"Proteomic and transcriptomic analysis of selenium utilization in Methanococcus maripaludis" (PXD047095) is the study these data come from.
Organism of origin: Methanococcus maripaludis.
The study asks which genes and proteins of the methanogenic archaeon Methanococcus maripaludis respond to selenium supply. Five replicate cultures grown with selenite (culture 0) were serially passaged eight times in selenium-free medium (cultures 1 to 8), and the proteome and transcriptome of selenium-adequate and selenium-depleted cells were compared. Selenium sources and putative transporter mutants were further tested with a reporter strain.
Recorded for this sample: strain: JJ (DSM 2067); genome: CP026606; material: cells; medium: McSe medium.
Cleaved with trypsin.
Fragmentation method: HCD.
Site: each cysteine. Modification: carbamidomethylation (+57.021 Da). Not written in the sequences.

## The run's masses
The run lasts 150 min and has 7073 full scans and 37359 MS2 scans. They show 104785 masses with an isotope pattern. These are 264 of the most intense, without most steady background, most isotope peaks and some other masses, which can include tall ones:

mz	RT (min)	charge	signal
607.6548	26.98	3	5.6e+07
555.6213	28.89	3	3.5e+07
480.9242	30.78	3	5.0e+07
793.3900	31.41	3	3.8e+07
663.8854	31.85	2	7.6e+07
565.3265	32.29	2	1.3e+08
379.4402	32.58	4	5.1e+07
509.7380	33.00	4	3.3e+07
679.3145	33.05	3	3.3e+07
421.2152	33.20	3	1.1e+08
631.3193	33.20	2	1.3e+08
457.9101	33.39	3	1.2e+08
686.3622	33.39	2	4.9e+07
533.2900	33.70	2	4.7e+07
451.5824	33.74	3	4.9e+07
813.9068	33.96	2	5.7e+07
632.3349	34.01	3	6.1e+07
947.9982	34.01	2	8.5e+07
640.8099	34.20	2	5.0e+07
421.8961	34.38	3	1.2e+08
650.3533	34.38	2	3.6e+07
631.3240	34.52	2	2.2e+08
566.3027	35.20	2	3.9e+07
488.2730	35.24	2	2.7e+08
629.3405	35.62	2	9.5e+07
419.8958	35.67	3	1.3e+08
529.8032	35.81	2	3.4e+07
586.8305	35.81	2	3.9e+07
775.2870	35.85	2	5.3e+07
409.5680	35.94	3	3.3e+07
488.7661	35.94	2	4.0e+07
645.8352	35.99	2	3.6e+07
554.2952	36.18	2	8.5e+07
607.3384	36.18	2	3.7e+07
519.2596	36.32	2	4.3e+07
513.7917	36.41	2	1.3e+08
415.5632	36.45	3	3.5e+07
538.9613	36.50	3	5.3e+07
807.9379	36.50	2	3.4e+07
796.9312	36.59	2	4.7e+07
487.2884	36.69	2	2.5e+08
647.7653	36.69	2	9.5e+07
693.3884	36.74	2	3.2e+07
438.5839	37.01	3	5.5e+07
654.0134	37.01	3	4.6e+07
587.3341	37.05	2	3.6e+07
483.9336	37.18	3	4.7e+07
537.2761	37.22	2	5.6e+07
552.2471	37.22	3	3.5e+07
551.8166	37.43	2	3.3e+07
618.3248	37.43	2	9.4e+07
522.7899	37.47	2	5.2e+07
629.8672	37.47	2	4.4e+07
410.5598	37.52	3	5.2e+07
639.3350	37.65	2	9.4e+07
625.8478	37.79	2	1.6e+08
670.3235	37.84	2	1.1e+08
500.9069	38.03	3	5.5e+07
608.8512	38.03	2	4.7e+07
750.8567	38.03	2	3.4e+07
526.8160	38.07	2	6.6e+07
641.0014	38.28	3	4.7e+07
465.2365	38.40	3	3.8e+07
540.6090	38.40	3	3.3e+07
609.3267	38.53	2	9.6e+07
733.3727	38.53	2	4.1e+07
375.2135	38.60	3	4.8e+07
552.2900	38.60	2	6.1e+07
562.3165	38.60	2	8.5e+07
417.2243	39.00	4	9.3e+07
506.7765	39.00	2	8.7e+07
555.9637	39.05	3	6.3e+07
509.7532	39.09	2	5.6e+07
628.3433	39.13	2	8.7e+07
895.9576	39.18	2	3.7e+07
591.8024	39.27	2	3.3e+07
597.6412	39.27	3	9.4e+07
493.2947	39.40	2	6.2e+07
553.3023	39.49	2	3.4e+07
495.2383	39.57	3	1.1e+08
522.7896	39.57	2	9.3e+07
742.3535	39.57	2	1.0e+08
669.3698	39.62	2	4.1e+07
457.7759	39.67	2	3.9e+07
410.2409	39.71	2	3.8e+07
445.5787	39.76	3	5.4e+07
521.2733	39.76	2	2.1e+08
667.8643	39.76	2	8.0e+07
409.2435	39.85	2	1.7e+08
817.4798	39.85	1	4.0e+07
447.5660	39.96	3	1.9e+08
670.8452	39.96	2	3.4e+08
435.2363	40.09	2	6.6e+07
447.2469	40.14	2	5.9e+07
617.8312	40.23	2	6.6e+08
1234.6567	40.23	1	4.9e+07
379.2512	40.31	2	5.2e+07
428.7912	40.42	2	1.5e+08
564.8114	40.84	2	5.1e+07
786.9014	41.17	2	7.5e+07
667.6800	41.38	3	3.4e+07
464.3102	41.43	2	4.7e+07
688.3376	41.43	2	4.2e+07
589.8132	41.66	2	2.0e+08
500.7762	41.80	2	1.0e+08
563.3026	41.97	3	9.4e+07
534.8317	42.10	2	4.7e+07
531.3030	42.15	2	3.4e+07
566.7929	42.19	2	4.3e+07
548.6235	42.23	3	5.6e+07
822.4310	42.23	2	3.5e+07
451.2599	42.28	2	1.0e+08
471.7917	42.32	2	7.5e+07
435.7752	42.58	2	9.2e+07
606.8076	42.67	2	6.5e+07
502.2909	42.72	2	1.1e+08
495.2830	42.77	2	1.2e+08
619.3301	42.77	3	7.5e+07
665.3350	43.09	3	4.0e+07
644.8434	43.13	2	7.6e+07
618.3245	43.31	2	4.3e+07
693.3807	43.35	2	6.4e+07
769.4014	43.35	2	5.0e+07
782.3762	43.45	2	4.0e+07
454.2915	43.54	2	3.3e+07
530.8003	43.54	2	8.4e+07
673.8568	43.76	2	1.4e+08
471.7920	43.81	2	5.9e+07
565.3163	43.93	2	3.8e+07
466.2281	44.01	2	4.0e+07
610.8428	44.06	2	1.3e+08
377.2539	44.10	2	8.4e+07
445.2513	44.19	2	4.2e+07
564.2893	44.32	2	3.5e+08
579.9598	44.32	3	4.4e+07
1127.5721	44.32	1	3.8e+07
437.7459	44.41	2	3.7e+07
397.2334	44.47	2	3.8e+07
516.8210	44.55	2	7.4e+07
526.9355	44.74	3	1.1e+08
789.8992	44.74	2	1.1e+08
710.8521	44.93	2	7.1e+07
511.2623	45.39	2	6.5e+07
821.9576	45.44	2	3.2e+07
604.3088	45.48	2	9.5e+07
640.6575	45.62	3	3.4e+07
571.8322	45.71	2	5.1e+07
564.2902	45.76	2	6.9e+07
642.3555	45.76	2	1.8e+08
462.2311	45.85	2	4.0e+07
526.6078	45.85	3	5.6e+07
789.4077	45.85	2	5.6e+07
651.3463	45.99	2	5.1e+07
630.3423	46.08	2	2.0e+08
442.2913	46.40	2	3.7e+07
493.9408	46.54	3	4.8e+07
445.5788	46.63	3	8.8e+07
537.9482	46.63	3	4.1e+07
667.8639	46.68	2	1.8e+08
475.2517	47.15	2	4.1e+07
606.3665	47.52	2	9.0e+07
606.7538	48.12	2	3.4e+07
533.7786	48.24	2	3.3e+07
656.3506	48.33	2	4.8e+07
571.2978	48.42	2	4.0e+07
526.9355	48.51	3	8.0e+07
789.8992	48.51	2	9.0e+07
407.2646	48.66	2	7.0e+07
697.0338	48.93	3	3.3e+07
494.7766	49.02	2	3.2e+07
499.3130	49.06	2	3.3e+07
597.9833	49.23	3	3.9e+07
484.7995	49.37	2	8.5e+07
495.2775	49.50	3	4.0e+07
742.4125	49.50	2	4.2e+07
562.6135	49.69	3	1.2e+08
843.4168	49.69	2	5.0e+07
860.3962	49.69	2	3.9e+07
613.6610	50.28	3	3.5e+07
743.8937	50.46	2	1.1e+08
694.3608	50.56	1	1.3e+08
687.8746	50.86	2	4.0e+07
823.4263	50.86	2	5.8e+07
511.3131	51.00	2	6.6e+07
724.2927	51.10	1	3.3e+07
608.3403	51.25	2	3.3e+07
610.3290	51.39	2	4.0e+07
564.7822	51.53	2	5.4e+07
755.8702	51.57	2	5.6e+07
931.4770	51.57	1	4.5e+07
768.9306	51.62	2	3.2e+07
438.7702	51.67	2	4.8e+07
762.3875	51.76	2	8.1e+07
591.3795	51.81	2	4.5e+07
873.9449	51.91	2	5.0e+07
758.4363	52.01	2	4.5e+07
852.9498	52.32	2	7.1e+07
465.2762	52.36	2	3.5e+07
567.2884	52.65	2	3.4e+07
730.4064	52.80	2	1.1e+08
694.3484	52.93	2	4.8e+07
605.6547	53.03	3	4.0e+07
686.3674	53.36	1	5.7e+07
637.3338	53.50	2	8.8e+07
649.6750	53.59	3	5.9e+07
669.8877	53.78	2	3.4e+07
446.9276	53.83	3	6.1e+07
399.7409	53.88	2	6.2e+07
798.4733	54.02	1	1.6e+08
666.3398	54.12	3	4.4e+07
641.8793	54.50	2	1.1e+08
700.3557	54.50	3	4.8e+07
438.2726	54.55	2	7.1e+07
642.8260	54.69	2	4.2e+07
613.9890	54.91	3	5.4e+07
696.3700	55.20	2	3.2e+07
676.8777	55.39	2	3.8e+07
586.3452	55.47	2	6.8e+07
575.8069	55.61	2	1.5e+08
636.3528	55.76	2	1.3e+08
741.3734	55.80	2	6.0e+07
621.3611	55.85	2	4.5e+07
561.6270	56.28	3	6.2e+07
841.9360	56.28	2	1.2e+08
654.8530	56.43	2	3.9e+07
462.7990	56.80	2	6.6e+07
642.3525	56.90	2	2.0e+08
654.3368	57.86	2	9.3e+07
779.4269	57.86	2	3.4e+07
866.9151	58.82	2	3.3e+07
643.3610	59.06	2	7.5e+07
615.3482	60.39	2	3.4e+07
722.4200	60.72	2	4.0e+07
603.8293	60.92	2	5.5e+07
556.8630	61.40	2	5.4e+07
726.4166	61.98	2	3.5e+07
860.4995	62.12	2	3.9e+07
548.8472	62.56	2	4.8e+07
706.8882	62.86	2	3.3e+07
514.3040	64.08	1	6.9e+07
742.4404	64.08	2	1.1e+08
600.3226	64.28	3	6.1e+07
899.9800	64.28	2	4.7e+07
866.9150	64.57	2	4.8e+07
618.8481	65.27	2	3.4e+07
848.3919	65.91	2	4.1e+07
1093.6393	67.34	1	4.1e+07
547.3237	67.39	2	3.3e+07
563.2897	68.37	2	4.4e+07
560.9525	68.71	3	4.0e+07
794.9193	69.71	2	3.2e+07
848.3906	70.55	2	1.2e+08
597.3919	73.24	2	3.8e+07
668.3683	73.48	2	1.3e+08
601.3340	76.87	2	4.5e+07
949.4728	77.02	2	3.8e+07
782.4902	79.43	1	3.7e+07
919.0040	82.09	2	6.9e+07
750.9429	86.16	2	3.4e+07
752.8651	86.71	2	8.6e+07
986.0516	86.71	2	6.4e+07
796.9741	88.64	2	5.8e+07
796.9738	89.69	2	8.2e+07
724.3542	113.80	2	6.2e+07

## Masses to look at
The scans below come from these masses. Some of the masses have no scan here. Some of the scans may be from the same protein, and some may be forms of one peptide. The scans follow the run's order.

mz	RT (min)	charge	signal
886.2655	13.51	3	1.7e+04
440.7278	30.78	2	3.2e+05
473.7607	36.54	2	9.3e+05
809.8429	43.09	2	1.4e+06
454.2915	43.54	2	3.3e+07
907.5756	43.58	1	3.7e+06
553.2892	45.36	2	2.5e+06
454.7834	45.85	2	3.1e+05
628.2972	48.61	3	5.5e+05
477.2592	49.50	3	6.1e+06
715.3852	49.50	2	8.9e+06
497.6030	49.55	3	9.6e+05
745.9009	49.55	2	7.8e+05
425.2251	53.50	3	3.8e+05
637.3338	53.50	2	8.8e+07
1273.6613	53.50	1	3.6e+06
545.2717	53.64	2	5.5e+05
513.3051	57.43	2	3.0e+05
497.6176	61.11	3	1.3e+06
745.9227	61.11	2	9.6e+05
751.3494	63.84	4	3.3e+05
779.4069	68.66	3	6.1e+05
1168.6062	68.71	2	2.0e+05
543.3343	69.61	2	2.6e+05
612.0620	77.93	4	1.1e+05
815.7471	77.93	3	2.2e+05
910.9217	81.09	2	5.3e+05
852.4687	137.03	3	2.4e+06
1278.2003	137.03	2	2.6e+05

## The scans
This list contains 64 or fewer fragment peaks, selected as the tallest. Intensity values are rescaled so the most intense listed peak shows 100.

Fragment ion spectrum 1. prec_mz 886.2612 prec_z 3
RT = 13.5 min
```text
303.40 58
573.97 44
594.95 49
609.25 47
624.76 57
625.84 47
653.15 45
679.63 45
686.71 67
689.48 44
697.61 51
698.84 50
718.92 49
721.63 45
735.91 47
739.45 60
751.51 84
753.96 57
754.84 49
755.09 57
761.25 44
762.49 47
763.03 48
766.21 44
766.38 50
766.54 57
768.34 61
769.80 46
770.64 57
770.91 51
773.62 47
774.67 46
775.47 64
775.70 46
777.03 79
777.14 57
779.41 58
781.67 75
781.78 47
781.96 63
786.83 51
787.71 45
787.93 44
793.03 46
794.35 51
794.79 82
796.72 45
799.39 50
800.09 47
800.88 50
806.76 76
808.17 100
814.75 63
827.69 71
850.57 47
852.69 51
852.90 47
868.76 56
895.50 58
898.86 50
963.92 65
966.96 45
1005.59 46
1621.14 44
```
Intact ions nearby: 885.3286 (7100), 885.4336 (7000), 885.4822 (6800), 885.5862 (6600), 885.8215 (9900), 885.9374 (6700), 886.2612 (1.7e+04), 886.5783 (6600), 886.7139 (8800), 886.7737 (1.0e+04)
Fragment assignments: no ion series assigned
Proposed peptide: not identified

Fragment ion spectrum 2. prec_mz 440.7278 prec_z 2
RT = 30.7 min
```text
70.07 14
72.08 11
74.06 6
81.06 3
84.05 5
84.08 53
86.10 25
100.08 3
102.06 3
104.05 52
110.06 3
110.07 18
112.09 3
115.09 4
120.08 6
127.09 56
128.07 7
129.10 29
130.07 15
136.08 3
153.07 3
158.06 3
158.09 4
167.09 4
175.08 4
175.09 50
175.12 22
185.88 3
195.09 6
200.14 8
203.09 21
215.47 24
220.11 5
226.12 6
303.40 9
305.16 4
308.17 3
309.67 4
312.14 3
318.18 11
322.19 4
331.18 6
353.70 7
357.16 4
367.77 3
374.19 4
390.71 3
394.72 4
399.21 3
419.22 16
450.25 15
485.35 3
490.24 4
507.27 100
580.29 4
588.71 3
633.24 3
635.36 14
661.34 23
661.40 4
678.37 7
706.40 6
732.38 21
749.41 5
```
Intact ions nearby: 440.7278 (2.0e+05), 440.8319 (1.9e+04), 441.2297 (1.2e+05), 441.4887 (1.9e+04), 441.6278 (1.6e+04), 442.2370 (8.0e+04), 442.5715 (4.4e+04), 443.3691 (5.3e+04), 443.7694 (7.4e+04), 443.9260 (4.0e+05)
Fragment assignments: 175.12 = y1 +R; 322.19 = y2 +F; 450.25 = y4 +GA; 507.27 = y5 +G; 678.37 = y6 +K[Carbamyl]; 749.41 = y7 +A; 203.09 = b2 +MA; 374.19 = b3 +K[Carbamyl]; 158.09 = y1-NH3; 305.16 = y2-NH3; 490.24 = y5-NH3; 661.34 = y6-NH3; 331.18 = y6-NH3++; 732.38 = y7-NH3; 357.16 = b3-NH3; 175.09 = a2; 104.05 = immonium M; 112.09 = immonium R-NH3; 120.08 = immonium F
Proposed peptide: MAK[Carbamyl]GGAFR
Posterior probability: 85%
Next best: none in contention
Source protein: Large ribosomal subunit protein eL19 (rpl19e, A0A2L1CC59)

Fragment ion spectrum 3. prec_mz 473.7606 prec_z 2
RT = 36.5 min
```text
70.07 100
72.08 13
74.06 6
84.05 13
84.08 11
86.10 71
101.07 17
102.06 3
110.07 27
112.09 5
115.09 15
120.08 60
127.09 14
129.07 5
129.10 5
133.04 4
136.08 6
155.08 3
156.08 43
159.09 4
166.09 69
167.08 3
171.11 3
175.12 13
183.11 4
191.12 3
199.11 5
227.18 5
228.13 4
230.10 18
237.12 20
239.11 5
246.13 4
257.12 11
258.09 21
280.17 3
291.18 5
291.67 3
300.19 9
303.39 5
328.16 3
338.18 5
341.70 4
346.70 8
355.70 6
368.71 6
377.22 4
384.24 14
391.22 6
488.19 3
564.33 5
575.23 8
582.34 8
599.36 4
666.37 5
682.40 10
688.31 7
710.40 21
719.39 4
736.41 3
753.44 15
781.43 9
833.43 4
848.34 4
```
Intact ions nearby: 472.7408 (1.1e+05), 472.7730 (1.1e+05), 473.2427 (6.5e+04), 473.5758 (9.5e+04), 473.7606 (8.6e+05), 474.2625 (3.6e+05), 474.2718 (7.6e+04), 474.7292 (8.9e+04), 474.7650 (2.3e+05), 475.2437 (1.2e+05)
Fragment assignments: 166.09 = y1 +F; 237.12 = y2 +A; 719.39 = y6; 833.43 = y7 +N; 228.13 = b2 +LN; 384.24 = b3 +R; 582.34 = b5 +PT; 291.67 = b5++; 710.40 = b6 +Q; 355.70 = b6++; 781.43 = b7 +A; 391.22 = b7++; 564.33 = b5-H2O; 346.70 = b6-H2O++; 682.40 = a6; 753.44 = a7; 171.11 = int(PT-CO); 199.11 = int(PT); 70.07 = immonium P; 74.06 = immonium T; 84.05 = immonium Q-NH3; 86.10 = immonium L/I; 101.07 = immonium Q; 112.09 = immonium R-NH3; 120.08 = immonium F
Proposed peptide: LNRPTQAF
Posterior probability: 98%
Next best: none in contention
Source protein: Carbamoyltransferase (hypF, A0A2L1CAH7)

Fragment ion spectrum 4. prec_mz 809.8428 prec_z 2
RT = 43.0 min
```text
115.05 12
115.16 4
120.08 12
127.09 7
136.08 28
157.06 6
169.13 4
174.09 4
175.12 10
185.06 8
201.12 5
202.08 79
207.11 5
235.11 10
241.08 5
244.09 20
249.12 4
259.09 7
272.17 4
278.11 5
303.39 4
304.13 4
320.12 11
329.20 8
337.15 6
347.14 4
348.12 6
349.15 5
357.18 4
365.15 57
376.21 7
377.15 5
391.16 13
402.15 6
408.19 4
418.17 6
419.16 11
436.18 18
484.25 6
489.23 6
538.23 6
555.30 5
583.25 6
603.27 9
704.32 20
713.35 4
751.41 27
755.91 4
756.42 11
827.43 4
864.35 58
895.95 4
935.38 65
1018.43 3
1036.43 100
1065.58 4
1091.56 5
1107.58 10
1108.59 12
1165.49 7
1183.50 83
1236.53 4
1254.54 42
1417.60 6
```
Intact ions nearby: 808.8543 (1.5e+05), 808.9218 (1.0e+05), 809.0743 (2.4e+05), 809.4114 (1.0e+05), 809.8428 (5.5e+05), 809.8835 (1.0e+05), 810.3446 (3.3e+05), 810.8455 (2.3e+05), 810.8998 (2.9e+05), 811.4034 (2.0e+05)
Fragment assignments: 175.12 = y1 +R; 272.17 = y2 +P; 329.20 = y3 +G; 489.23 = y4 +C; 603.27 = y5 +N; 704.32 = y6 +T; 864.35 = y7 +C; 935.38 = y8 +A; 1036.43 = y9 +T; 1183.50 = y10 +F; 1254.54 = y11 +A; 1417.60 = y12 +Y; 202.08 = b2 +SN; 365.15 = b3 +Y; 436.18 = b4 +A; 583.25 = b5 +F; 1018.43 = y9-H2O; 1165.49 = y10-H2O; 1236.53 = y11-H2O; 185.06 = b2-NH3; 347.14 = b3-H2O; 348.12 = b3-NH3; 418.17 = b4-H2O; 419.16 = b4-NH3; 174.09 = a2; 337.15 = a3; 408.19 = a4; 207.11 = int(YA-CO); 235.11 = int(YA); 249.12 = int(FT); 278.11 = int(NY); 349.15 = int(NYA); 120.08 = immonium F; 136.08 = immonium Y
Proposed peptide: SNYAFTACTNCGPR
Posterior probability: 99%
Next best: none in contention
Source protein: Carbamoyltransferase (hypF, A0A2L1CAH7)

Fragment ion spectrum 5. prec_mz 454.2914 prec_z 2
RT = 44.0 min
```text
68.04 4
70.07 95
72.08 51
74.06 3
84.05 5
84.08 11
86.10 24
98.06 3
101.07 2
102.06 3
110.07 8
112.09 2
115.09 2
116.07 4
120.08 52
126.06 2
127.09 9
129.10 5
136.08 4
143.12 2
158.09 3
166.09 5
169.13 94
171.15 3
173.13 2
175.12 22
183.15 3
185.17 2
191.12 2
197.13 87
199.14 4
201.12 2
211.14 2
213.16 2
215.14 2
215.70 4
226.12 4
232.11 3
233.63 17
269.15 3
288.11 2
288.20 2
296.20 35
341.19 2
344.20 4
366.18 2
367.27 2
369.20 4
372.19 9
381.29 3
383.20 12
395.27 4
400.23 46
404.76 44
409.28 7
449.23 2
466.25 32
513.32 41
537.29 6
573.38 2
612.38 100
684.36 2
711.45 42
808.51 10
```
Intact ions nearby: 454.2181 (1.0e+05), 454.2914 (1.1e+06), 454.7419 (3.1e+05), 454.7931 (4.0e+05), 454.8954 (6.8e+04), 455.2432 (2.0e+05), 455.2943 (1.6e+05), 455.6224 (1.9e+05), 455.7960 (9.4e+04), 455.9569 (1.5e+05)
Fragment assignments: 175.12 = y1 +R; 400.23 = y3 +PQ; 513.32 = y4 +L; 612.38 = y5 +V; 711.45 = y6 +V; 808.51 = y7 +P; 404.76 = y7++; 197.13 = b2 +VP; 296.20 = b3 +V; 395.27 = b4 +V; 158.09 = y1-NH3; 383.20 = y3-NH3; 169.13 = a2; 367.27 = a4; 171.15 = int(VV-CO); 183.15 = int(LP-CO); 185.17 = int(VL-CO); 199.14 = int(VV); 211.14 = int(LP); 213.16 = int(VL); 226.12 = int(PQ); 409.28 = int(PVVL); 70.07 = immonium P; 72.08 = immonium V; 84.05 = immonium Q-NH3; 86.10 = immonium L/I; 101.07 = immonium Q; 112.09 = immonium R-NH3
Proposed peptide: VPVVLPQR
Posterior probability: 99%
Next best: none in contention
Source protein: L-lysine 2,3-aminomutase (ablA, Q6LYX4)

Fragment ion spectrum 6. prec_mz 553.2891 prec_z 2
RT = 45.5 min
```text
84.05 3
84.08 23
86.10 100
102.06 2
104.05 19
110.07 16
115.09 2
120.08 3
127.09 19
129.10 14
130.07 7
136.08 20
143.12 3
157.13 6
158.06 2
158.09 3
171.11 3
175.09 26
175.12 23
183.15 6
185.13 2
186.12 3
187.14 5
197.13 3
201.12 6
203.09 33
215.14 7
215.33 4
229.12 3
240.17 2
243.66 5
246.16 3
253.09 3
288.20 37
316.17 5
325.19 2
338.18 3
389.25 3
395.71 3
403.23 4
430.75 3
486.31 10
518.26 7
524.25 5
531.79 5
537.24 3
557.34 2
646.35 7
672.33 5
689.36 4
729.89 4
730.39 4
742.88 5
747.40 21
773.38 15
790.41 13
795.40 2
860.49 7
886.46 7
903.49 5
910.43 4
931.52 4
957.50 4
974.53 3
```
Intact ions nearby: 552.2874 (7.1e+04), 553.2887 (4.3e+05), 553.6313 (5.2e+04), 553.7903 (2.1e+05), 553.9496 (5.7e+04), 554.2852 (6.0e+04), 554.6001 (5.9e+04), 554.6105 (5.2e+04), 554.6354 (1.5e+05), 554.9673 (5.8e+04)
Fragment assignments: 175.12 = y1 +R; 288.20 = y2 +I; 403.23 = y3 +D; 518.26 = y4 +D; 689.36 = y5 +K[Carbamyl]; 790.41 = y6 +T; 395.71 = y6++; 903.49 = y7 +I; 974.53 = y8 +A; 203.09 = b2 +MA; 316.17 = b3 +I; 158.09 = y1-NH3; 672.33 = y5-NH3; 773.38 = y6-NH3; 886.46 = y7-NH3; 957.50 = y8-NH3; 175.09 = a2; 157.13 = int(AI-CO); 185.13 = int(AI); 187.14 = int(IT-CO); 197.13 = int(IT-H2O); 201.12 = int(DI-CO); 215.14 = int(IT); 229.12 = int(DI); 86.10 = immonium L/I; 104.05 = immonium M
Proposed peptide: MAITK[Carbamyl]DDIR
Posterior probability: 90%
Next best: none in contention
Source protein: Large ribosomal subunit protein eL19 (rpl19e, A0A2L1CC59)

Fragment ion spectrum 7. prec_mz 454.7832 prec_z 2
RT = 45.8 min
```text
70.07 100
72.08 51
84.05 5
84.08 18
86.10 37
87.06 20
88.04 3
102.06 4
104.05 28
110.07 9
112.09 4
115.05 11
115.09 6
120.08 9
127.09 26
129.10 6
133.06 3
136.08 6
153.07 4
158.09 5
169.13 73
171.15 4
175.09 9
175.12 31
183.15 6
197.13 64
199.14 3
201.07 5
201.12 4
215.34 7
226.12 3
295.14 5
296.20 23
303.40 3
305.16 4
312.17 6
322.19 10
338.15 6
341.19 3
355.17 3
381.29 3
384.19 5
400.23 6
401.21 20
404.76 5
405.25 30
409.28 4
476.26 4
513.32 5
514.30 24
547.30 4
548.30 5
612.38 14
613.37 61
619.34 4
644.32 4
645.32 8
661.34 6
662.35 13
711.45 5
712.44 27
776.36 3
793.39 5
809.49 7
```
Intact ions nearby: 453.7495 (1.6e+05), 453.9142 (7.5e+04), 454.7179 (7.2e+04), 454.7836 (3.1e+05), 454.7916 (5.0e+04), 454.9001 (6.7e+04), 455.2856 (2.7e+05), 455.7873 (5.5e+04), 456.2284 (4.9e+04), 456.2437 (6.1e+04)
Relative to scan 5, this peptide measures about 0.98 Da heavier. Shared peaks include that scan's b2, b3 and y1. Shifted by that mass: that scan's y3 to 401.21, y4 to 514.30, y5 to 613.37, y6 to 712.44, y7 to 809.49.
Fragment assignments: 175.12 = y1 +R; 401.21 = y3 +PQ[Deamidated]; 514.30 = y4 +L; 613.37 = y5 +V; 712.44 = y6 +V; 809.49 = y7 +P; 405.25 = y7++; 197.13 = b2 +VP; 296.20 = b3 +V; 158.09 = y1-NH3; 384.19 = y3-NH3; 169.13 = a2; 171.15 = int(VV-CO); 199.14 = int(VV); 409.28 = int(PVVL); 70.07 = immonium P; 72.08 = immonium V; 86.10 = immonium L/I; 112.09 = immonium R-NH3
Proposed peptide: VPVVLPQ[Deamidated]R
Posterior probability: 98%
Next best: none in contention
Source protein: L-lysine 2,3-aminomutase (ablA, Q6LYX4)

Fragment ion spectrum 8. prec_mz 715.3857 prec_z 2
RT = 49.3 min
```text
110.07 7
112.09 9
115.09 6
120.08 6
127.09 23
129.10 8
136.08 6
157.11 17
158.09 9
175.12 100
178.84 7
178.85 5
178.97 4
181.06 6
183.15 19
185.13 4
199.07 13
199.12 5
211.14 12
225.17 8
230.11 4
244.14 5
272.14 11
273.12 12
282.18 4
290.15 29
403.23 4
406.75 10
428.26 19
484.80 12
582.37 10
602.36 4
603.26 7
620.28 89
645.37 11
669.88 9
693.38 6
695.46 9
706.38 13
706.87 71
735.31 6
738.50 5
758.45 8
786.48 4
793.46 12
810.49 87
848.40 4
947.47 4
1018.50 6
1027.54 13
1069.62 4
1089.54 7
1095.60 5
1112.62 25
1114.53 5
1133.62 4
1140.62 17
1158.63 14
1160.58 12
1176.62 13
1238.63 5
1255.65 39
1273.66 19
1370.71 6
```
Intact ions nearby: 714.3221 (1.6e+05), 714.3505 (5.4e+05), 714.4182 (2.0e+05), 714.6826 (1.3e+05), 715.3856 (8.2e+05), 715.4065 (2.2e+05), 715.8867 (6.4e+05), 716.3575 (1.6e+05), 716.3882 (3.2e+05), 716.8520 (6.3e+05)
Fragment assignments: 175.12 = y1 +R; 290.15 = y2 +D; 403.23 = y3 +I; 620.28 = y5 +CG; 735.31 = y6 +D; 848.40 = y7 +L; 947.47 = y8 +V; 1018.50 = y9 +A; 1089.54 = y10 +A; 1160.58 = y11 +A; 1273.66 = y12 +I; 582.37 = b6; 695.46 = b7 +L; 810.49 = b8 +D; 1027.54 = b10 +CG; 1140.62 = b11 +I; 1255.65 = b12 +D; 157.11 = y1-H2O; 158.09 = y1-NH3; 272.14 = y2-H2O; 273.12 = y2-NH3; 603.26 = y5-NH3; 793.46 = b8-NH3; 1238.63 = b12-NH3; 1112.62 = a11; 706.38 = prec-H2O++; 706.87 = prec-NH3++; 185.13 = int(IA); 112.09 = immonium R-NH3
Proposed peptide: RIAAAVLDCGIDR
Posterior probability: 99%
Next best: none in contention
Source protein: Large ribosomal subunit protein eL19 (rpl19e, A0A2L1CC59)

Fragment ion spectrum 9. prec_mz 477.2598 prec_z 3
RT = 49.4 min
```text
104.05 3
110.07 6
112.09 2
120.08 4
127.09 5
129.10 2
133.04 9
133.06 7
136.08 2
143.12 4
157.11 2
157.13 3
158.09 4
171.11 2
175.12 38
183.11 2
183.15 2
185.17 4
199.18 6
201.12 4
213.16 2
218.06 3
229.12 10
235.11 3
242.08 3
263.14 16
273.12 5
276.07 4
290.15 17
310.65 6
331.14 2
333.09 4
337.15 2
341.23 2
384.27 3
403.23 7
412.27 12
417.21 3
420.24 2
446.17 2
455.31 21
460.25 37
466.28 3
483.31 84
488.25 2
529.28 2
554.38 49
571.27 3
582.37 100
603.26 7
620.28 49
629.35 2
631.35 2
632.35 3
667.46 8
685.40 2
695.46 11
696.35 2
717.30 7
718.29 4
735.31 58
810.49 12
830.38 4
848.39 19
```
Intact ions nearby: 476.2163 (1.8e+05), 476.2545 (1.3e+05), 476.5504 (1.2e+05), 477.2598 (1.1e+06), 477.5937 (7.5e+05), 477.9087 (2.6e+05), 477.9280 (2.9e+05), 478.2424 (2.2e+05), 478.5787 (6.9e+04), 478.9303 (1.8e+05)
Same neutral mass as scan 8, at another charge and at about the same time. The peaks in common include scan 8's b7, b8, y1, y2, y3, y5, y6 and y7.
Fragment assignments: 175.12 = y1 +R; 290.15 = y2 +D; 403.23 = y3 +I; 460.25 = y4 +G; 620.28 = y5 +C; 310.65 = y5++; 735.31 = y6 +D; 848.39 = y7 +L; 341.23 = b3 +RIA; 412.27 = b4 +A; 483.31 = b5 +A; 582.37 = b6 +V; 695.46 = b7 +L; 810.49 = b8 +D; 157.11 = y1-H2O; 158.09 = y1-NH3; 273.12 = y2-NH3; 717.30 = y6-H2O; 718.29 = y6-NH3; 830.38 = y7-H2O; 127.09 = b2-NH3++; 466.28 = b5-NH3; 384.27 = a4; 455.31 = a5; 554.38 = a6; 667.46 = a7; 143.12 = int(AV-CO); 171.11 = int(AV); 185.17 = int(VL-CO); 201.12 = int(LD-CO); 213.16 = int(VL); 218.06 = int(CG); 229.12 = int(LD); 276.07 = int(DC); 331.14 = int(CGI); 333.09 = int(DCG); 446.17 = int(LDCG); 112.09 = immonium R-NH3; 133.04 = immonium C(cam)
Proposed peptide: RIAAAVLDCGIDR
Posterior probability: 99%
Next best: none in contention
Source protein: Large ribosomal subunit protein eL19 (rpl19e, A0A2L1CC59)

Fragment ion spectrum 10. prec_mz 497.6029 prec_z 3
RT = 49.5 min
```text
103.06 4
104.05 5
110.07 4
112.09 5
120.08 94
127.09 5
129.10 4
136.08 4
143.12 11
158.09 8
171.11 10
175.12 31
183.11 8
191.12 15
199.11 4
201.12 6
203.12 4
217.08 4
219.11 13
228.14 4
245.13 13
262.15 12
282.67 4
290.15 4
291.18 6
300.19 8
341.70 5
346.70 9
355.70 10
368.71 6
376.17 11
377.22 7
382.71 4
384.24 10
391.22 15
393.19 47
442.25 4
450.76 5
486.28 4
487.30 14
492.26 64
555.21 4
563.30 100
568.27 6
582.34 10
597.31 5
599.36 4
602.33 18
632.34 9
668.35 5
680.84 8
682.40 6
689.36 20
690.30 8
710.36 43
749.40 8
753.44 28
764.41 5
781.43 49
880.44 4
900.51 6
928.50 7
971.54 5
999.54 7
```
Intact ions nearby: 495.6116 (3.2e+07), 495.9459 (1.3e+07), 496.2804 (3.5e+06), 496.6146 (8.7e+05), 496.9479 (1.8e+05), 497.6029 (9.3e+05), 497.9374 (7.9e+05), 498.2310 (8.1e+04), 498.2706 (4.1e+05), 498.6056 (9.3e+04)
Compared with scan 3, this peptide measures about 544.28 Da heavier. The peaks in common include scan 3's b2, b3, b5, b6++, b7 and b7++. Moved by the same mass: scan 3's y1 to 710.36 (y6 here).
Fragment assignments: 175.12 = y1 +R; 262.15 = y2 +S; 393.19 = y3 +M; 492.26 = y4 +V; 563.30 = y5 +A; 710.36 = y6 +F; 632.34 = y11++; 689.36 = y12++ +N; 228.14 = b2 +LN; 384.24 = b3 +R; 582.34 = b5 +PT; 355.70 = b6++ +Q; 781.43 = b7 +A; 391.22 = b7++; 928.50 = b8 +F; 999.54 = b9 +A; 158.09 = y1-NH3; 245.13 = y2-NH3; 376.17 = y3-NH3; 680.84 = y12-NH3++; 282.67 = b5-H2O++; 346.70 = b6-H2O++; 764.41 = b7-NH3; 382.71 = b7-NH3++; 753.44 = a7; 900.51 = a8; 971.54 = a9; 143.12 = int(AV-CO); 171.11 = int(AV); 191.12 = int(AF-CO); 199.11 = int(PT); 219.11 = int(AF); 290.15 = int(AFA); 104.05 = immonium M; 112.09 = immonium R-NH3; 120.08 = immonium F
Proposed peptide: LNRPTQAFAVMSR
Posterior probability: 99%
Next best: none in contention
Source protein: Carbamoyltransferase (hypF, A0A2L1CAH7)

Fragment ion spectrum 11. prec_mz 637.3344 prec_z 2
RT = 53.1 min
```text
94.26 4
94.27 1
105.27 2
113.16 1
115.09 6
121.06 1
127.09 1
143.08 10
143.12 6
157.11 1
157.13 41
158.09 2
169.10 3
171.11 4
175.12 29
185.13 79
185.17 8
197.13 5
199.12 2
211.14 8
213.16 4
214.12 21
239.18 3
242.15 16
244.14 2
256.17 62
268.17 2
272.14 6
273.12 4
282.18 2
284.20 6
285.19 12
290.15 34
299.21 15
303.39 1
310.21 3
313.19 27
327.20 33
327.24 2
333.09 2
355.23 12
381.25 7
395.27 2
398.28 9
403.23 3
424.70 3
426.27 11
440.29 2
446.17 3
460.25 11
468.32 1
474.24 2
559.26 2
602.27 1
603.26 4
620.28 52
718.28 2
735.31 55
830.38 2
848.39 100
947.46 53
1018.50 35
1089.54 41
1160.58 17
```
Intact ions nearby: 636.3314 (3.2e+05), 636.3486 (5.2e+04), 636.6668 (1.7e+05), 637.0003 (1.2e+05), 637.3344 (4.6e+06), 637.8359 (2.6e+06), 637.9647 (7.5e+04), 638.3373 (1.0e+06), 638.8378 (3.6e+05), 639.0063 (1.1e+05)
Relative to scan 8, this peptide measures about 156.10 Da lighter. Recurring here: scan 8's y3, y5, y6, y7, y8, y9, y10 and y11. Shifted by that mass: scan 8's b6 to 426.27 (b5 here).
Fragment assignments: 175.12 = y1 +R; 290.15 = y2 +D; 403.23 = y3 +I; 460.25 = y4 +G; 620.28 = y5 +C; 735.31 = y6 +D; 848.39 = y7 +L; 424.70 = y7++; 947.46 = y8 +V; 474.24 = y8++; 1018.50 = y9 +A; 1089.54 = y10 +A; 1160.58 = y11 +A; 185.13 = b2 +IA; 256.17 = b3 +A; 327.20 = b4 +A; 426.27 = b5 +V; 157.11 = y1-H2O; 158.09 = y1-NH3; 272.14 = y2-H2O; 273.12 = y2-NH3; 602.27 = y5-H2O; 603.26 = y5-NH3; 718.28 = y6-NH3; 830.38 = y7-H2O; 157.13 = a2; 299.21 = a4; 398.28 = a5; 115.09 = int(AA-CO); 143.08 = int(AA); 143.12 = int(AV-CO); 171.11 = int(AV); 185.17 = int(VL-CO); 213.16 = int(VL); 214.12 = int(AAA); 242.15 = int(AAV); 284.20 = int(AVL); 313.19 = int(AAAV); 333.09 = int(DCG); 355.23 = int(AAVL); 446.17 = int(LDCG)
Proposed peptide: IAAAVLDCGIDR
Posterior probability: 99%
Next best: none in contention
Source protein: Large ribosomal subunit protein eL19 (rpl19e, A0A2L1CC59)

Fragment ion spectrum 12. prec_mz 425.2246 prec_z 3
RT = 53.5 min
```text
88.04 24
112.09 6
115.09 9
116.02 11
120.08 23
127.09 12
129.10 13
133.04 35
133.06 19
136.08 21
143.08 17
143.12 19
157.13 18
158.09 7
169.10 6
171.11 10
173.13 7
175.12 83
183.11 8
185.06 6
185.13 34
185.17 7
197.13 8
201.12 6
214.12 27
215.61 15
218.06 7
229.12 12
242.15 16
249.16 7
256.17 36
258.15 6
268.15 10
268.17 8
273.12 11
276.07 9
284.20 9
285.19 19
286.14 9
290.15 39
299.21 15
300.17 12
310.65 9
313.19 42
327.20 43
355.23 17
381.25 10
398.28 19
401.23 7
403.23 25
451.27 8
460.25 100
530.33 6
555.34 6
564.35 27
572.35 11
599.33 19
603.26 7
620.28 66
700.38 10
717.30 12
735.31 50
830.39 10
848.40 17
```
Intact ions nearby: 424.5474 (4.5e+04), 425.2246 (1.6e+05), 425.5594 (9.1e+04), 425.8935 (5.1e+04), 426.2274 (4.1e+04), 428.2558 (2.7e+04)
The same neutral mass as scan 11, in a different charge state and at about the same time. Shared peaks include that scan's b4, y1, y2, y3, y4, y5, y6 and y7.
Fragment assignments: 175.12 = y1 +R; 290.15 = y2 +D; 403.23 = y3 +I; 460.25 = y4 +G; 620.28 = y5 +C; 310.65 = y5++; 735.31 = y6 +D; 848.40 = y7 +L; 185.13 = b2 +IA; 256.17 = b3 +A; 327.20 = b4 +A; 158.09 = y1-NH3; 273.12 = y2-NH3; 603.26 = y5-NH3; 717.30 = y6-H2O; 830.39 = y7-H2O; 157.13 = a2; 299.21 = a4; 115.09 = int(AA-CO); 143.08 = int(AA); 143.12 = int(AV-CO); 171.11 = int(AV); 201.12 = int(LD-CO); 214.12 = int(AAA); 218.06 = int(CG); 229.12 = int(LD); 242.15 = int(AAV); 276.07 = int(DC); 284.20 = int(AVL); 286.14 = int(GID); 313.19 = int(AAAV); 355.23 = int(AAVL); 88.04 = immonium D; 112.09 = immonium R-NH3; 133.04 = immonium C(cam)
Proposed peptide: IAAAVLDCGIDR
Posterior probability: 99%
Next best: none in contention
Source protein: Large ribosomal subunit protein eL19 (rpl19e, A0A2L1CC59)

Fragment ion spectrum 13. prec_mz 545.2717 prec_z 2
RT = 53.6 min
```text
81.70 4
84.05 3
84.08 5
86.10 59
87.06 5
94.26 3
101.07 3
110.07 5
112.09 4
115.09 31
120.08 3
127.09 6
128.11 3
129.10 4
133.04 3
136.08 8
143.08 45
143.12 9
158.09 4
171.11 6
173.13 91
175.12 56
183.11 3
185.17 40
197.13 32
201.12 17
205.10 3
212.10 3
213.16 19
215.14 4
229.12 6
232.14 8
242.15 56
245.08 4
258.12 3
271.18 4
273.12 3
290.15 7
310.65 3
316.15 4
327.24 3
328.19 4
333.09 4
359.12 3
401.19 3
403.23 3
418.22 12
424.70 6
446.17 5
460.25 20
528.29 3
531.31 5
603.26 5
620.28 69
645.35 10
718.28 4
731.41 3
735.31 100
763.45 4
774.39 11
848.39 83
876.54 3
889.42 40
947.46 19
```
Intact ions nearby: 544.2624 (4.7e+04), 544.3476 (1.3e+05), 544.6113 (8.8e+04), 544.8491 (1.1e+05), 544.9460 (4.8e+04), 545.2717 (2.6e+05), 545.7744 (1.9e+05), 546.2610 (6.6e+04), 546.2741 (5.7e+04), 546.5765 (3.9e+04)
Compared with scan 12, this peptide measures about 184.12 Da lighter. Shared peaks include that scan's y1, y2, y3, y4, y5, y5++, y6 and y7. Moved by the same mass: that scan's b4 to 143.08 (b2 here).
Fragment assignments: 175.12 = y1 +R; 290.15 = y2 +D; 403.23 = y3 +I; 460.25 = y4 +G; 620.28 = y5 +C; 310.65 = y5++; 735.31 = y6 +D; 848.39 = y7 +L; 424.70 = y7++; 947.46 = y8 +V; 143.08 = b2 +AA; 242.15 = b3 +V; 158.09 = y1-NH3; 273.12 = y2-NH3; 603.26 = y5-NH3; 718.28 = y6-NH3; 115.09 = a2; 143.12 = int(AV-CO); 171.11 = int(AV); 185.17 = int(VL-CO); 201.12 = int(LD-CO); 213.16 = int(VL); 229.12 = int(LD); 328.19 = int(VLD); 333.09 = int(DCG); 446.17 = int(LDCG); 86.10 = immonium L/I; 112.09 = immonium R-NH3; 133.04 = immonium C(cam)
Proposed peptide: AAVLDCGIDR
Posterior probability: 99%
Next best: none in contention
Source protein: Large ribosomal subunit protein eL19 (rpl19e, A0A2L1CC59)

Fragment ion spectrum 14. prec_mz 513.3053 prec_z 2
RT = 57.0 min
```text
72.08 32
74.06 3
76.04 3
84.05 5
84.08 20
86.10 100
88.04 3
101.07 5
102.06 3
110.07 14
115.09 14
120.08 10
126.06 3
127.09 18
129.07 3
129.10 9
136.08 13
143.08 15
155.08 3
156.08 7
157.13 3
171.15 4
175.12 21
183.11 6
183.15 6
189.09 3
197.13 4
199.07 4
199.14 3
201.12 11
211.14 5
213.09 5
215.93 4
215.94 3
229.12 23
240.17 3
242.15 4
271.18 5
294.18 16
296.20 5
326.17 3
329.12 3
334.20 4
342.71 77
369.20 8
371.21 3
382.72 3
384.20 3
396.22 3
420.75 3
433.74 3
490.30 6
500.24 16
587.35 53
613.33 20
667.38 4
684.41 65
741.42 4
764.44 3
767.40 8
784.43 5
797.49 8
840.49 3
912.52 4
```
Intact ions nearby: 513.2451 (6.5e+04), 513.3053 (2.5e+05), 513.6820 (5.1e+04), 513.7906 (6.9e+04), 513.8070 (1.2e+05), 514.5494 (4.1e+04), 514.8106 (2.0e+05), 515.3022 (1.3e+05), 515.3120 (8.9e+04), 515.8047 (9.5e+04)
Fragment assignments: 175.12 = y1 +R; 490.30 = y4 +TTL; 587.35 = y5 +P; 294.18 = y5++; 684.41 = y6 +P; 342.71 = y6++; 797.49 = y7 +L; 912.52 = y8 +D; 229.12 = b2 +LD; 271.18 = y2-NH3; 667.38 = y6-NH3; 201.12 = a2; 183.15 = int(LP-CO); 211.14 = int(LP); 326.17 = int(DLP); 74.06 = immonium T; 86.10 = immonium L/I; 88.04 = immonium D
Proposed peptide: LDLPPTTLR
Posterior probability: 99%
Next best: none in contention
Source protein: Selenocysteine-specific elongation factor (HNP85_001048, A0A8T4CRK5)

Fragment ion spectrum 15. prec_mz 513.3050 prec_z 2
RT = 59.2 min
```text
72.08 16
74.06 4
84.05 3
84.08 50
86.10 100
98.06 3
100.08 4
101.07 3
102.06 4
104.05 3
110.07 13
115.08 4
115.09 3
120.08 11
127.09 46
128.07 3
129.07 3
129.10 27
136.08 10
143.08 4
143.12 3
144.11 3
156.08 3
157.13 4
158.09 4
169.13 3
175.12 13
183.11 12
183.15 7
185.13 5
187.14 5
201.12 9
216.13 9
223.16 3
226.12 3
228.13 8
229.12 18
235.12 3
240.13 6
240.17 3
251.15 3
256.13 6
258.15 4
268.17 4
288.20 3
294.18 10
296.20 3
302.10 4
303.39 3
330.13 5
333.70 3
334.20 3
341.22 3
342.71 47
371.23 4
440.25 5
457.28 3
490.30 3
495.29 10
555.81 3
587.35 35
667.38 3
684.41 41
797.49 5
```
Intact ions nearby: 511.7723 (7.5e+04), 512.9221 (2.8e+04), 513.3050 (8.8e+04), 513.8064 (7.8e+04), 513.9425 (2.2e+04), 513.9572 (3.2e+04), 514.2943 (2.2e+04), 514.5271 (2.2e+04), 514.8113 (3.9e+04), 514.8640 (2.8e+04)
The same precursor as scan 14, but 2 min later. The peaks in common include that scan's b2, y1, y4, y5, y5++, y6, y6++ and y7.
Fragment assignments: 175.12 = y1 +R; 288.20 = y2 +L; 490.30 = y4 +TT; 587.35 = y5 +P; 294.18 = y5++; 684.41 = y6 +P; 342.71 = y6++; 797.49 = y7 +L; 229.12 = b2 +LD; 158.09 = y1-NH3; 667.38 = y6-NH3; 333.70 = y6-H2O++; 201.12 = a2; 74.06 = immonium T; 86.10 = immonium L/I
Proposed peptide: LDLPPTTLR
Posterior probability: 99%
Next best: none in contention
Source protein: Selenocysteine-specific elongation factor (HNP85_001048, A0A8T4CRK5)

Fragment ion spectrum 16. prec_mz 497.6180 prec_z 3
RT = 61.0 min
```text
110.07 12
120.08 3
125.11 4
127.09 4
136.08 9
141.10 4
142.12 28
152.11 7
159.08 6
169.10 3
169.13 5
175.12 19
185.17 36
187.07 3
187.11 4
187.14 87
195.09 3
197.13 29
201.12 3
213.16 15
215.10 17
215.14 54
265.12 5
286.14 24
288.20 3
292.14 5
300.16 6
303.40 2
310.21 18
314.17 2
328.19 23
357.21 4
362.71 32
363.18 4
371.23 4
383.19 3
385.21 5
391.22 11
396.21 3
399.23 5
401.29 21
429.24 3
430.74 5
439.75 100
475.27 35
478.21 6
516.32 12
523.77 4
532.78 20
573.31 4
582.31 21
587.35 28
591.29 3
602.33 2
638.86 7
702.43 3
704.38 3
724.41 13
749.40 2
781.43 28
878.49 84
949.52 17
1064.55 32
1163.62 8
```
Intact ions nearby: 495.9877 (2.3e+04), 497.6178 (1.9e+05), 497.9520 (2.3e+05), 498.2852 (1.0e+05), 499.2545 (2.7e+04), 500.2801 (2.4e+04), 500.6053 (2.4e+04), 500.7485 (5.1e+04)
Fragment assignments: 175.12 = y1 +R; 288.20 = y2 +I; 401.29 = y3 +L; 516.32 = y4 +D; 587.35 = y5 +A; 724.41 = y6 +H; 362.71 = y6++; 781.43 = y7 +G; 391.22 = y7++; 878.49 = y8 +P; 439.75 = y8++; 949.52 = y9 +A; 475.27 = y9++; 1064.55 = y10 +D; 532.78 = y10++; 1163.62 = y11 +V; 582.31 = y11++; 638.86 = y12++ +L; 215.14 = b2 +IT; 602.33 = b12++; 430.74 = y8-H2O++; 523.77 = y10-H2O++; 573.31 = y11-H2O++; 197.13 = b2-H2O; 310.21 = b3-H2O; 187.14 = a2; 141.10 = int(AP-CO); 159.08 = int(DA-CO); 169.10 = int(AP); 185.17 = int(LV-CO); 187.07 = int(DA); 187.11 = int(VD-CO); 195.09 = int(GH); 213.16 = int(LV); 215.10 = int(VD); 286.14 = int(VDA); 292.14 = int(PGH); 300.16 = int(ADL); 328.19 = int(LVD); 363.18 = int(APGH); 383.19 = int(VDAP); 399.23 = int(LVDA); 429.24 = int(TLVD); 478.21 = int(PGHAD); 591.29 = int(PGHADL); 110.07 = immonium H
Proposed peptide: ITLVDAPGHADLIR
Posterior probability: 99%
Next best: none in contention
Source protein: Selenocysteine-specific elongation factor (HNP85_001048, A0A8T4CRK5)

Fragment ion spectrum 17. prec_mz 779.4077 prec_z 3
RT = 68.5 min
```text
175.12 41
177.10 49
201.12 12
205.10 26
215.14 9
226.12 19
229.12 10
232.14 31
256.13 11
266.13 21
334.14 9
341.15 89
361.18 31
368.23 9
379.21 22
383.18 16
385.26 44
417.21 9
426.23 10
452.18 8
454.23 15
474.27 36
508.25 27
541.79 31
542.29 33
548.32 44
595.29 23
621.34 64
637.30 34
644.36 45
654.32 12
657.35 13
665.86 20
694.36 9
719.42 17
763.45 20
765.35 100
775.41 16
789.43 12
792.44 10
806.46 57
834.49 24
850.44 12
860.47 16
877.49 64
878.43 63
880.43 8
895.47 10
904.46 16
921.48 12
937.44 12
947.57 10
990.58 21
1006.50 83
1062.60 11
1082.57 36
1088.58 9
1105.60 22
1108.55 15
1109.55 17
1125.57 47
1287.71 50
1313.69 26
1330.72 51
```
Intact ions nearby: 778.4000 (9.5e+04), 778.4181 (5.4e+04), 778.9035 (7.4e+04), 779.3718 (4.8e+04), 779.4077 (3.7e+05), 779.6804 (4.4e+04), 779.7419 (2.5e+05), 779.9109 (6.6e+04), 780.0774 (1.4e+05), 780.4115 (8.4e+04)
Fragment assignments: 175.12 = y1 +R; 385.26 = y3 +PL; 548.32 = y4 +Y; 719.42 = y5 +K[Carbamyl]; 806.46 = y6 +S; 877.49 = y7 +A; 990.58 = y8 +L; 1105.60 = y9 +D; 1330.72 = y12 +PGA; 665.86 = y12++; 266.13 = b3 +AGH; 379.21 = b4 +L; 508.25 = b5 +E; 637.30 = b6 +E; 765.35 = b7 +Q; 383.18 = b7++; 1006.50 = b9 +IQ; 368.23 = y3-NH3; 789.43 = y6-NH3; 860.47 = y7-NH3; 1088.58 = y9-NH3; 1313.69 = y12-NH3; 657.35 = y12-NH3++; 201.12 = int(DL-CO); 226.12 = int(QP); 229.12 = int(DL); 341.15 = int(PGAD); 454.23 = int(PGADL)
Proposed peptide: AGHLEEQIQPGADLASK[Carbamyl]YPLR
Posterior probability: 90%
Next best: none in contention
Source protein: Carbamoyltransferase (hypF, A0A2L1CAH7)

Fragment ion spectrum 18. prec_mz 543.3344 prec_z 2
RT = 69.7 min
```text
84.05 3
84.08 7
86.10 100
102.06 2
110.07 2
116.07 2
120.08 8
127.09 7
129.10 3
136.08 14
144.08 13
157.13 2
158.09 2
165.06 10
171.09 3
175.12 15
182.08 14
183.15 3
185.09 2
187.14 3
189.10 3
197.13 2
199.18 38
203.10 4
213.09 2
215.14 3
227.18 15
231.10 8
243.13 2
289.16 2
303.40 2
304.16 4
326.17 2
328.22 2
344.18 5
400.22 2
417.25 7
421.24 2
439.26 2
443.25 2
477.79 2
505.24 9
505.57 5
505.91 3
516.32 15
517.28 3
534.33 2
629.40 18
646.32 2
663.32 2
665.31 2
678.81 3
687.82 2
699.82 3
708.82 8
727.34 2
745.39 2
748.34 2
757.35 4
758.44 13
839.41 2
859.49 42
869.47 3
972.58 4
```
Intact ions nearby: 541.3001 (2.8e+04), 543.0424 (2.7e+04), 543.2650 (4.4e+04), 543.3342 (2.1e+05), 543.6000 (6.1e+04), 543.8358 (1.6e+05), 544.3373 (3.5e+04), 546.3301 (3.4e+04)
Fragment assignments: 175.12 = y1 +R; 304.16 = y2 +E; 417.25 = y3 +L; 516.32 = y4 +V; 629.40 = y5 +I; 758.44 = y6 +E; 859.49 = y7 +T; 972.58 = y8 +L; 227.18 = b2 +LL; 328.22 = b3 +T; 158.09 = y1-NH3; 400.22 = y3-NH3; 421.24 = y7-H2O++; 477.79 = y8-H2O++; 439.26 = b4-H2O; 199.18 = a2; 534.33 = prec-H2O++; 187.14 = int(LT-CO); 197.13 = int(LT-H2O); 203.10 = int(TE-CO); 213.09 = int(TE-H2O); 215.14 = int(LT); 231.10 = int(TE); 243.13 = int(EI); 326.17 = int(LTE-H2O); 344.18 = int(LTE); 443.25 = int(TEIV); 84.05 = immonium E-H2O; 86.10 = immonium L/I; 102.06 = immonium E
Proposed peptide: LLTEIVLER
Posterior probability: 99%
Next best: none in contention
Source protein: DUF2666 domain-containing protein (H0S71_08855, A0A2L1CAQ6)

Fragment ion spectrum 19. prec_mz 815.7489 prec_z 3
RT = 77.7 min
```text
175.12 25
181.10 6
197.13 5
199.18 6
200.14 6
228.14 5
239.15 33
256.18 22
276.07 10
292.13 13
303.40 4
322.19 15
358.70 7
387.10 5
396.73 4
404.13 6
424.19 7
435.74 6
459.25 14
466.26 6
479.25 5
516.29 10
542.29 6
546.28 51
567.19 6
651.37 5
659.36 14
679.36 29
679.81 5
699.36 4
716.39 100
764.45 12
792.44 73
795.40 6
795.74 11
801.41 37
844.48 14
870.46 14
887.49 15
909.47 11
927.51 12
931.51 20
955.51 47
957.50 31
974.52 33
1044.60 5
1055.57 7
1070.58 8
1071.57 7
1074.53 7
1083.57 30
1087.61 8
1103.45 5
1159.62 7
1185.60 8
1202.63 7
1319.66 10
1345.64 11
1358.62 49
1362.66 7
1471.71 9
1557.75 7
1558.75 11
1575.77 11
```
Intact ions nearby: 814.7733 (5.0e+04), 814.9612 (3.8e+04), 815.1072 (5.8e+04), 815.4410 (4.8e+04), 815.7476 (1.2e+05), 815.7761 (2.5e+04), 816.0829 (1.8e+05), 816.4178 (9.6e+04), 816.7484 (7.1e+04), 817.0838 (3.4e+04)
Fragment assignments: 175.12 = y1 +R; 322.19 = y2 +F; 459.25 = y3 +H; 546.28 = y4 +S; 659.36 = y5 +I; 716.39 = y6 +G; 358.70 = y6++; 887.49 = y7 +K[Carbamyl]; 974.52 = y8 +S; 1087.61 = y9 +L; 1202.63 = y10 +D; 1362.66 = y11 +C; 256.18 = b2 +VR; 516.29 = b4 +PY; 679.36 = b5 +Y; 792.44 = b6 +L; 396.73 = b6++; 955.51 = b7 +Y; 1083.57 = b8 +Q; 542.29 = b8++; 1358.62 = b10 +CD; 679.81 = b10++; 1471.71 = b11 +L; 1558.75 = b12 +S; 699.36 = y6-NH3; 870.46 = y7-NH3; 435.74 = y7-NH3++; 957.50 = y8-NH3; 479.25 = y8-NH3++; 1070.58 = y9-NH3; 1185.60 = y10-NH3; 1345.64 = y11-NH3; 239.15 = b2-NH3; 651.37 = a5; 764.45 = a6; 927.51 = a7; 1055.57 = a8; 276.07 = int(CD); 292.13 = int(YQ); 404.13 = int(QCD); 424.19 = int(PYY); 567.19 = int(YQCD)
Proposed peptide: VRPYYLYQCDLSK[Carbamyl]GISHFR
Posterior probability: 90%
Next best: none in contention
Source protein: L-lysine 2,3-aminomutase (ablA, Q6LYX4)

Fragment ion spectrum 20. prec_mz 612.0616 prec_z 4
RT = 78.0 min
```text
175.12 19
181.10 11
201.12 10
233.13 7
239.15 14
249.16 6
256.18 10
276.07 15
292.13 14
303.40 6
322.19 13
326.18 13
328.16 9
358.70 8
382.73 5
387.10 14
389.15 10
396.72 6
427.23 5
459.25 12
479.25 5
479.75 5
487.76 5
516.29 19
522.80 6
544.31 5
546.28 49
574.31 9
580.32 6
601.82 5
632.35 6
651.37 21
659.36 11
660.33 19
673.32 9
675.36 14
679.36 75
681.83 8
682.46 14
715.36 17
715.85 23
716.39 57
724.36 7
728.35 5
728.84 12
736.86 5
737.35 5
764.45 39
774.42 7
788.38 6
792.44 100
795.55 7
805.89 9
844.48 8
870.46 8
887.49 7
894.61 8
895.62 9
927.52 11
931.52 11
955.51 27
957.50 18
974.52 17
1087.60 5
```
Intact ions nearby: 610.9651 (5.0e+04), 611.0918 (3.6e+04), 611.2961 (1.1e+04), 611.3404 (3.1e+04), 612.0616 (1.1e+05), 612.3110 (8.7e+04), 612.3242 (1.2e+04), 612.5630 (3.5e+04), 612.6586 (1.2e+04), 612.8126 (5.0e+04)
The same neutral mass as scan 19, at another charge and at about the same time. The peaks in common include scan 19's y3, y4, y5, y6, y6++, y7, y8 and y9.
Fragment assignments: 175.12 = y1 +R; 322.19 = y2 +F; 459.25 = y3 +H; 546.28 = y4 +S; 659.36 = y5 +I; 716.39 = y6 +G; 358.70 = y6++; 887.49 = y7 +K[Carbamyl]; 974.52 = y8 +S; 487.76 = y8++; 1087.60 = y9 +L; 544.31 = y9++; 601.82 = y10++ +D; 681.83 = y11++ +C; 256.18 = b2 +VR; 516.29 = b4 +PY; 679.36 = b5 +Y; 792.44 = b6 +L; 396.72 = b6++; 955.51 = b7 +Y; 870.46 = y7-NH3; 957.50 = y8-NH3; 479.25 = y8-NH3++; 673.32 = y11-NH3++; 736.86 = y12-H2O++; 737.35 = y12-NH3++; 239.15 = b2-NH3; 651.37 = a5; 764.45 = a6; 927.52 = a7; 201.12 = int(LS); 276.07 = int(CD); 292.13 = int(YQ); 389.15 = int(CDL); 479.75 = y8-NH3++ iso1
Proposed peptide: VRPYYLYQCDLSK[Carbamyl]GISHFR
Posterior probability: 90%
Next best: none in contention
Source protein: L-lysine 2,3-aminomutase (ablA, Q6LYX4)

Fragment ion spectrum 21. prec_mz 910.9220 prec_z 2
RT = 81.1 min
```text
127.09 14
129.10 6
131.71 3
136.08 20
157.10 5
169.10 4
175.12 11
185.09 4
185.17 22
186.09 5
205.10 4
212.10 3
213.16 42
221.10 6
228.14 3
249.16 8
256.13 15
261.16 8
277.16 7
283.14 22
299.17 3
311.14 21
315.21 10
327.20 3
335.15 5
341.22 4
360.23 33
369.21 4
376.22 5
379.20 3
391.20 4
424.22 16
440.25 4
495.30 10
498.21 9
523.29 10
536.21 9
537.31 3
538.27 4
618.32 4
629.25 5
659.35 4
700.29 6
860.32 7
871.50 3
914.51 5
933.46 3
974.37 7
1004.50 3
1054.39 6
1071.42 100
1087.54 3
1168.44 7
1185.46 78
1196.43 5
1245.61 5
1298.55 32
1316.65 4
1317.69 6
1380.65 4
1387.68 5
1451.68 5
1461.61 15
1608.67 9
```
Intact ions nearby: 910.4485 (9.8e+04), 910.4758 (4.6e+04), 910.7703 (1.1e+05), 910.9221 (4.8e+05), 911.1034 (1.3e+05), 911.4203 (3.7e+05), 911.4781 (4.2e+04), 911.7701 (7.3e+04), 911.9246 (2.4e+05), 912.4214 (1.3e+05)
Fragment assignments: 175.12 = y1 +R; 335.15 = y2 +C; 498.21 = y3 +Y; 629.25 = y4 +M; 700.29 = y5 +A; 860.32 = y6 +C; 974.37 = y7 +N; 1071.42 = y8 +P; 536.21 = y8++; 1185.46 = y9 +N; 1298.55 = y10 +I; 1461.61 = y11 +Y; 1608.67 = y12 +F; 213.16 = b2 +VL; 360.23 = b3 +F; 523.29 = b4 +Y; 1054.39 = y8-NH3; 1168.44 = y9-NH3; 185.17 = a2; 495.30 = a4; 212.10 = int(NP); 228.14 = int(IN); 249.16 = int(YI-CO); 261.16 = int(LF); 277.16 = int(YI); 283.14 = int(FY-CO); 311.14 = int(FY); 391.20 = int(YIN); 424.22 = int(LFY); 537.31 = int(LFYI); 538.27 = int(FYIN); 136.08 = immonium Y
Proposed peptide: VLFYINPNCAMYCR
Posterior probability: 99%
Next best: none in contention
Source protein: L-lysine 2,3-aminomutase (ablA, Q6LYX4)

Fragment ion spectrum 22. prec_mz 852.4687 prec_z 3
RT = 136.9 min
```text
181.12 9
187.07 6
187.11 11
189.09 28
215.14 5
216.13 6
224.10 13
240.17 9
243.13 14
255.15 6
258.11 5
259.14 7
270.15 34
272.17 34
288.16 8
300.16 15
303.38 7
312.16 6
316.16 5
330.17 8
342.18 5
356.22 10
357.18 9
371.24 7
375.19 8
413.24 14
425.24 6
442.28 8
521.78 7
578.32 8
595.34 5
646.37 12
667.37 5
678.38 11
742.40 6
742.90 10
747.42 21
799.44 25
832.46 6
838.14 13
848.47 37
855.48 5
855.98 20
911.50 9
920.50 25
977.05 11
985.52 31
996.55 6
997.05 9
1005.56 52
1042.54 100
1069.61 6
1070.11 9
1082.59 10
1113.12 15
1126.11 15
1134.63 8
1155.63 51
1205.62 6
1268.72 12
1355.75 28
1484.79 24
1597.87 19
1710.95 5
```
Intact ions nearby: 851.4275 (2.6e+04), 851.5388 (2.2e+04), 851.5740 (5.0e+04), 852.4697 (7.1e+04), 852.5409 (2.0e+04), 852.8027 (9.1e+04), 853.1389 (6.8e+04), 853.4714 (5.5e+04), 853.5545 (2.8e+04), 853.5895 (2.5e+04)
Fragment assignments: 272.17 = y2 +PR; 371.24 = y3 +V; 442.28 = y4 +A; 646.37 = y6 +GF; 747.42 = y7 +T; 848.47 = y8 +T; 985.52 = y9 +H; 1042.54 = y10 +G; 521.78 = y10++; 1155.63 = y11 +I; 578.32 = y11++; 1268.72 = y12 +L; 1355.75 = y13 +S; 678.38 = y13++; 1484.79 = y14 +E; 742.90 = y14++; 1597.87 = y15 +I; 799.44 = y15++; 1710.95 = y16 +I; 855.98 = y16++; 920.50 = y17++ +E; 977.05 = y18++ +L; 1005.56 = y19++ +G; 1134.63 = y21++ +SK[Carbamyl]; 189.09 = b2 +TS; 288.16 = b3 +V; 375.19 = b4 +S; 255.15 = y2-NH3; 911.50 = y17-H2O++; 996.55 = y19-H2O++; 1082.59 = y20-NH3++; 1126.11 = y21-NH3++; 270.15 = b3-H2O; 357.18 = b4-H2O; 187.11 = int(SV); 215.14 = int(LE-CO); 243.13 = int(LE); 259.14 = int(SK[Carbamyl]); 300.16 = int(GLE); 312.16 = int(IES-H2O); 316.16 = int(SK[Carbamyl]G); 330.17 = int(IES); 356.22 = int(LEI); 413.24 = int(GLEI); 997.05 = y19-H2O++ iso1
Proposed peptide: TSVSK[Carbamyl]GLEIIESLIGHTTGFAVPR
Posterior probability: 90%
Next best: none in contention
Source protein: L-lysine 2,3-aminomutase (ablA, Q6LYX4)

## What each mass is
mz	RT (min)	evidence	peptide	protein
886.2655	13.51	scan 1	unknown	-
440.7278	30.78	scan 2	MAK[Carbamyl]GGAFR	rpl19e
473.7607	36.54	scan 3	LNRPTQAF	hypF
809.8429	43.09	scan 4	SNYAFTACTNCGPR	hypF
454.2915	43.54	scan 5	VPVVLPQR	ablA
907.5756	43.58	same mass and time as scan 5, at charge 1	VPVVLPQR	ablA
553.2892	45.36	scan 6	MAITK[Carbamyl]DDIR	rpl19e
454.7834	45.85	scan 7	VPVVLPQ[Deamidated]R	ablA
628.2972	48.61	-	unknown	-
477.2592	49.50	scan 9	RIAAAVLDCGIDR	rpl19e
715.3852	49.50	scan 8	RIAAAVLDCGIDR	rpl19e
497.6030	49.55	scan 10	LNRPTQAFAVMSR	hypF
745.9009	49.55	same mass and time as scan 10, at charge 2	LNRPTQAFAVMSR	hypF
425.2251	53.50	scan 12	IAAAVLDCGIDR	rpl19e
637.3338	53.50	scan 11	IAAAVLDCGIDR	rpl19e
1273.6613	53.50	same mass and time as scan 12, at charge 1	IAAAVLDCGIDR	rpl19e
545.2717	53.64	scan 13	AAVLDCGIDR	rpl19e
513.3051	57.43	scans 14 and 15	LDLPPTTLR	Selenocysteine-specific elongation factor (A0A8T4CRK5)
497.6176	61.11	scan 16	ITLVDAPGHADLIR	Selenocysteine-specific elongation factor (A0A8T4CRK5)
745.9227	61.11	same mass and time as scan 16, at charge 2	ITLVDAPGHADLIR	Selenocysteine-specific elongation factor (A0A8T4CRK5)
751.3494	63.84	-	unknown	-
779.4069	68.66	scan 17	AGHLEEQIQPGADLASK[Carbamyl]YPLR	hypF
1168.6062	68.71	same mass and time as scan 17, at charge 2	AGHLEEQIQPGADLASK[Carbamyl]YPLR	hypF
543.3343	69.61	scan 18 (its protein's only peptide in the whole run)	LLTEIVLER	DUF2666 domain-containing protein (A0A2L1CAQ6) (rests on one peptide)
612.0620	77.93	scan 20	VRPYYLYQCDLSK[Carbamyl]GISHFR	ablA
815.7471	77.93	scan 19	VRPYYLYQCDLSK[Carbamyl]GISHFR	ablA
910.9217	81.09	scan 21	VLFYINPNCAMYCR	ablA
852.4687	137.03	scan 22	TSVSK[Carbamyl]GLEIIESLIGHTTGFAVPR	ablA
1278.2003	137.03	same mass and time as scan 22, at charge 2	TSVSK[Carbamyl]GLEIIESLIGHTTGFAVPR	ablA

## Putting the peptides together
- Scans 2, 6, 8, 9, 11, 12 and 13: 5 peptides of Large ribosomal subunit protein eL19 (rpl19e, A0A2L1CC59). These scans cover residues 8-20, 33-41 and 125-132 of its 149 residues.
- Scans 3, 4, 10 and 17: 4 peptides of Carbamoyltransferase (hypF, A0A2L1CAH7). These scans cover residues 128-141, 246-258 and 545-565 of its 771 residues.
- Scans 5, 7, 19, 20, 21 and 22: 4 peptides of L-lysine 2,3-aminomutase (ablA, Q6LYX4). These scans cover residues 128-141, 214-221 and 295-337 of its 433 residues.
- Scans 14, 15 and 16: 2 peptides of Selenocysteine-specific elongation factor (HNP85_001048, A0A8T4CRK5). These scans cover residues 61-74 and 361-369 of its 468 residues.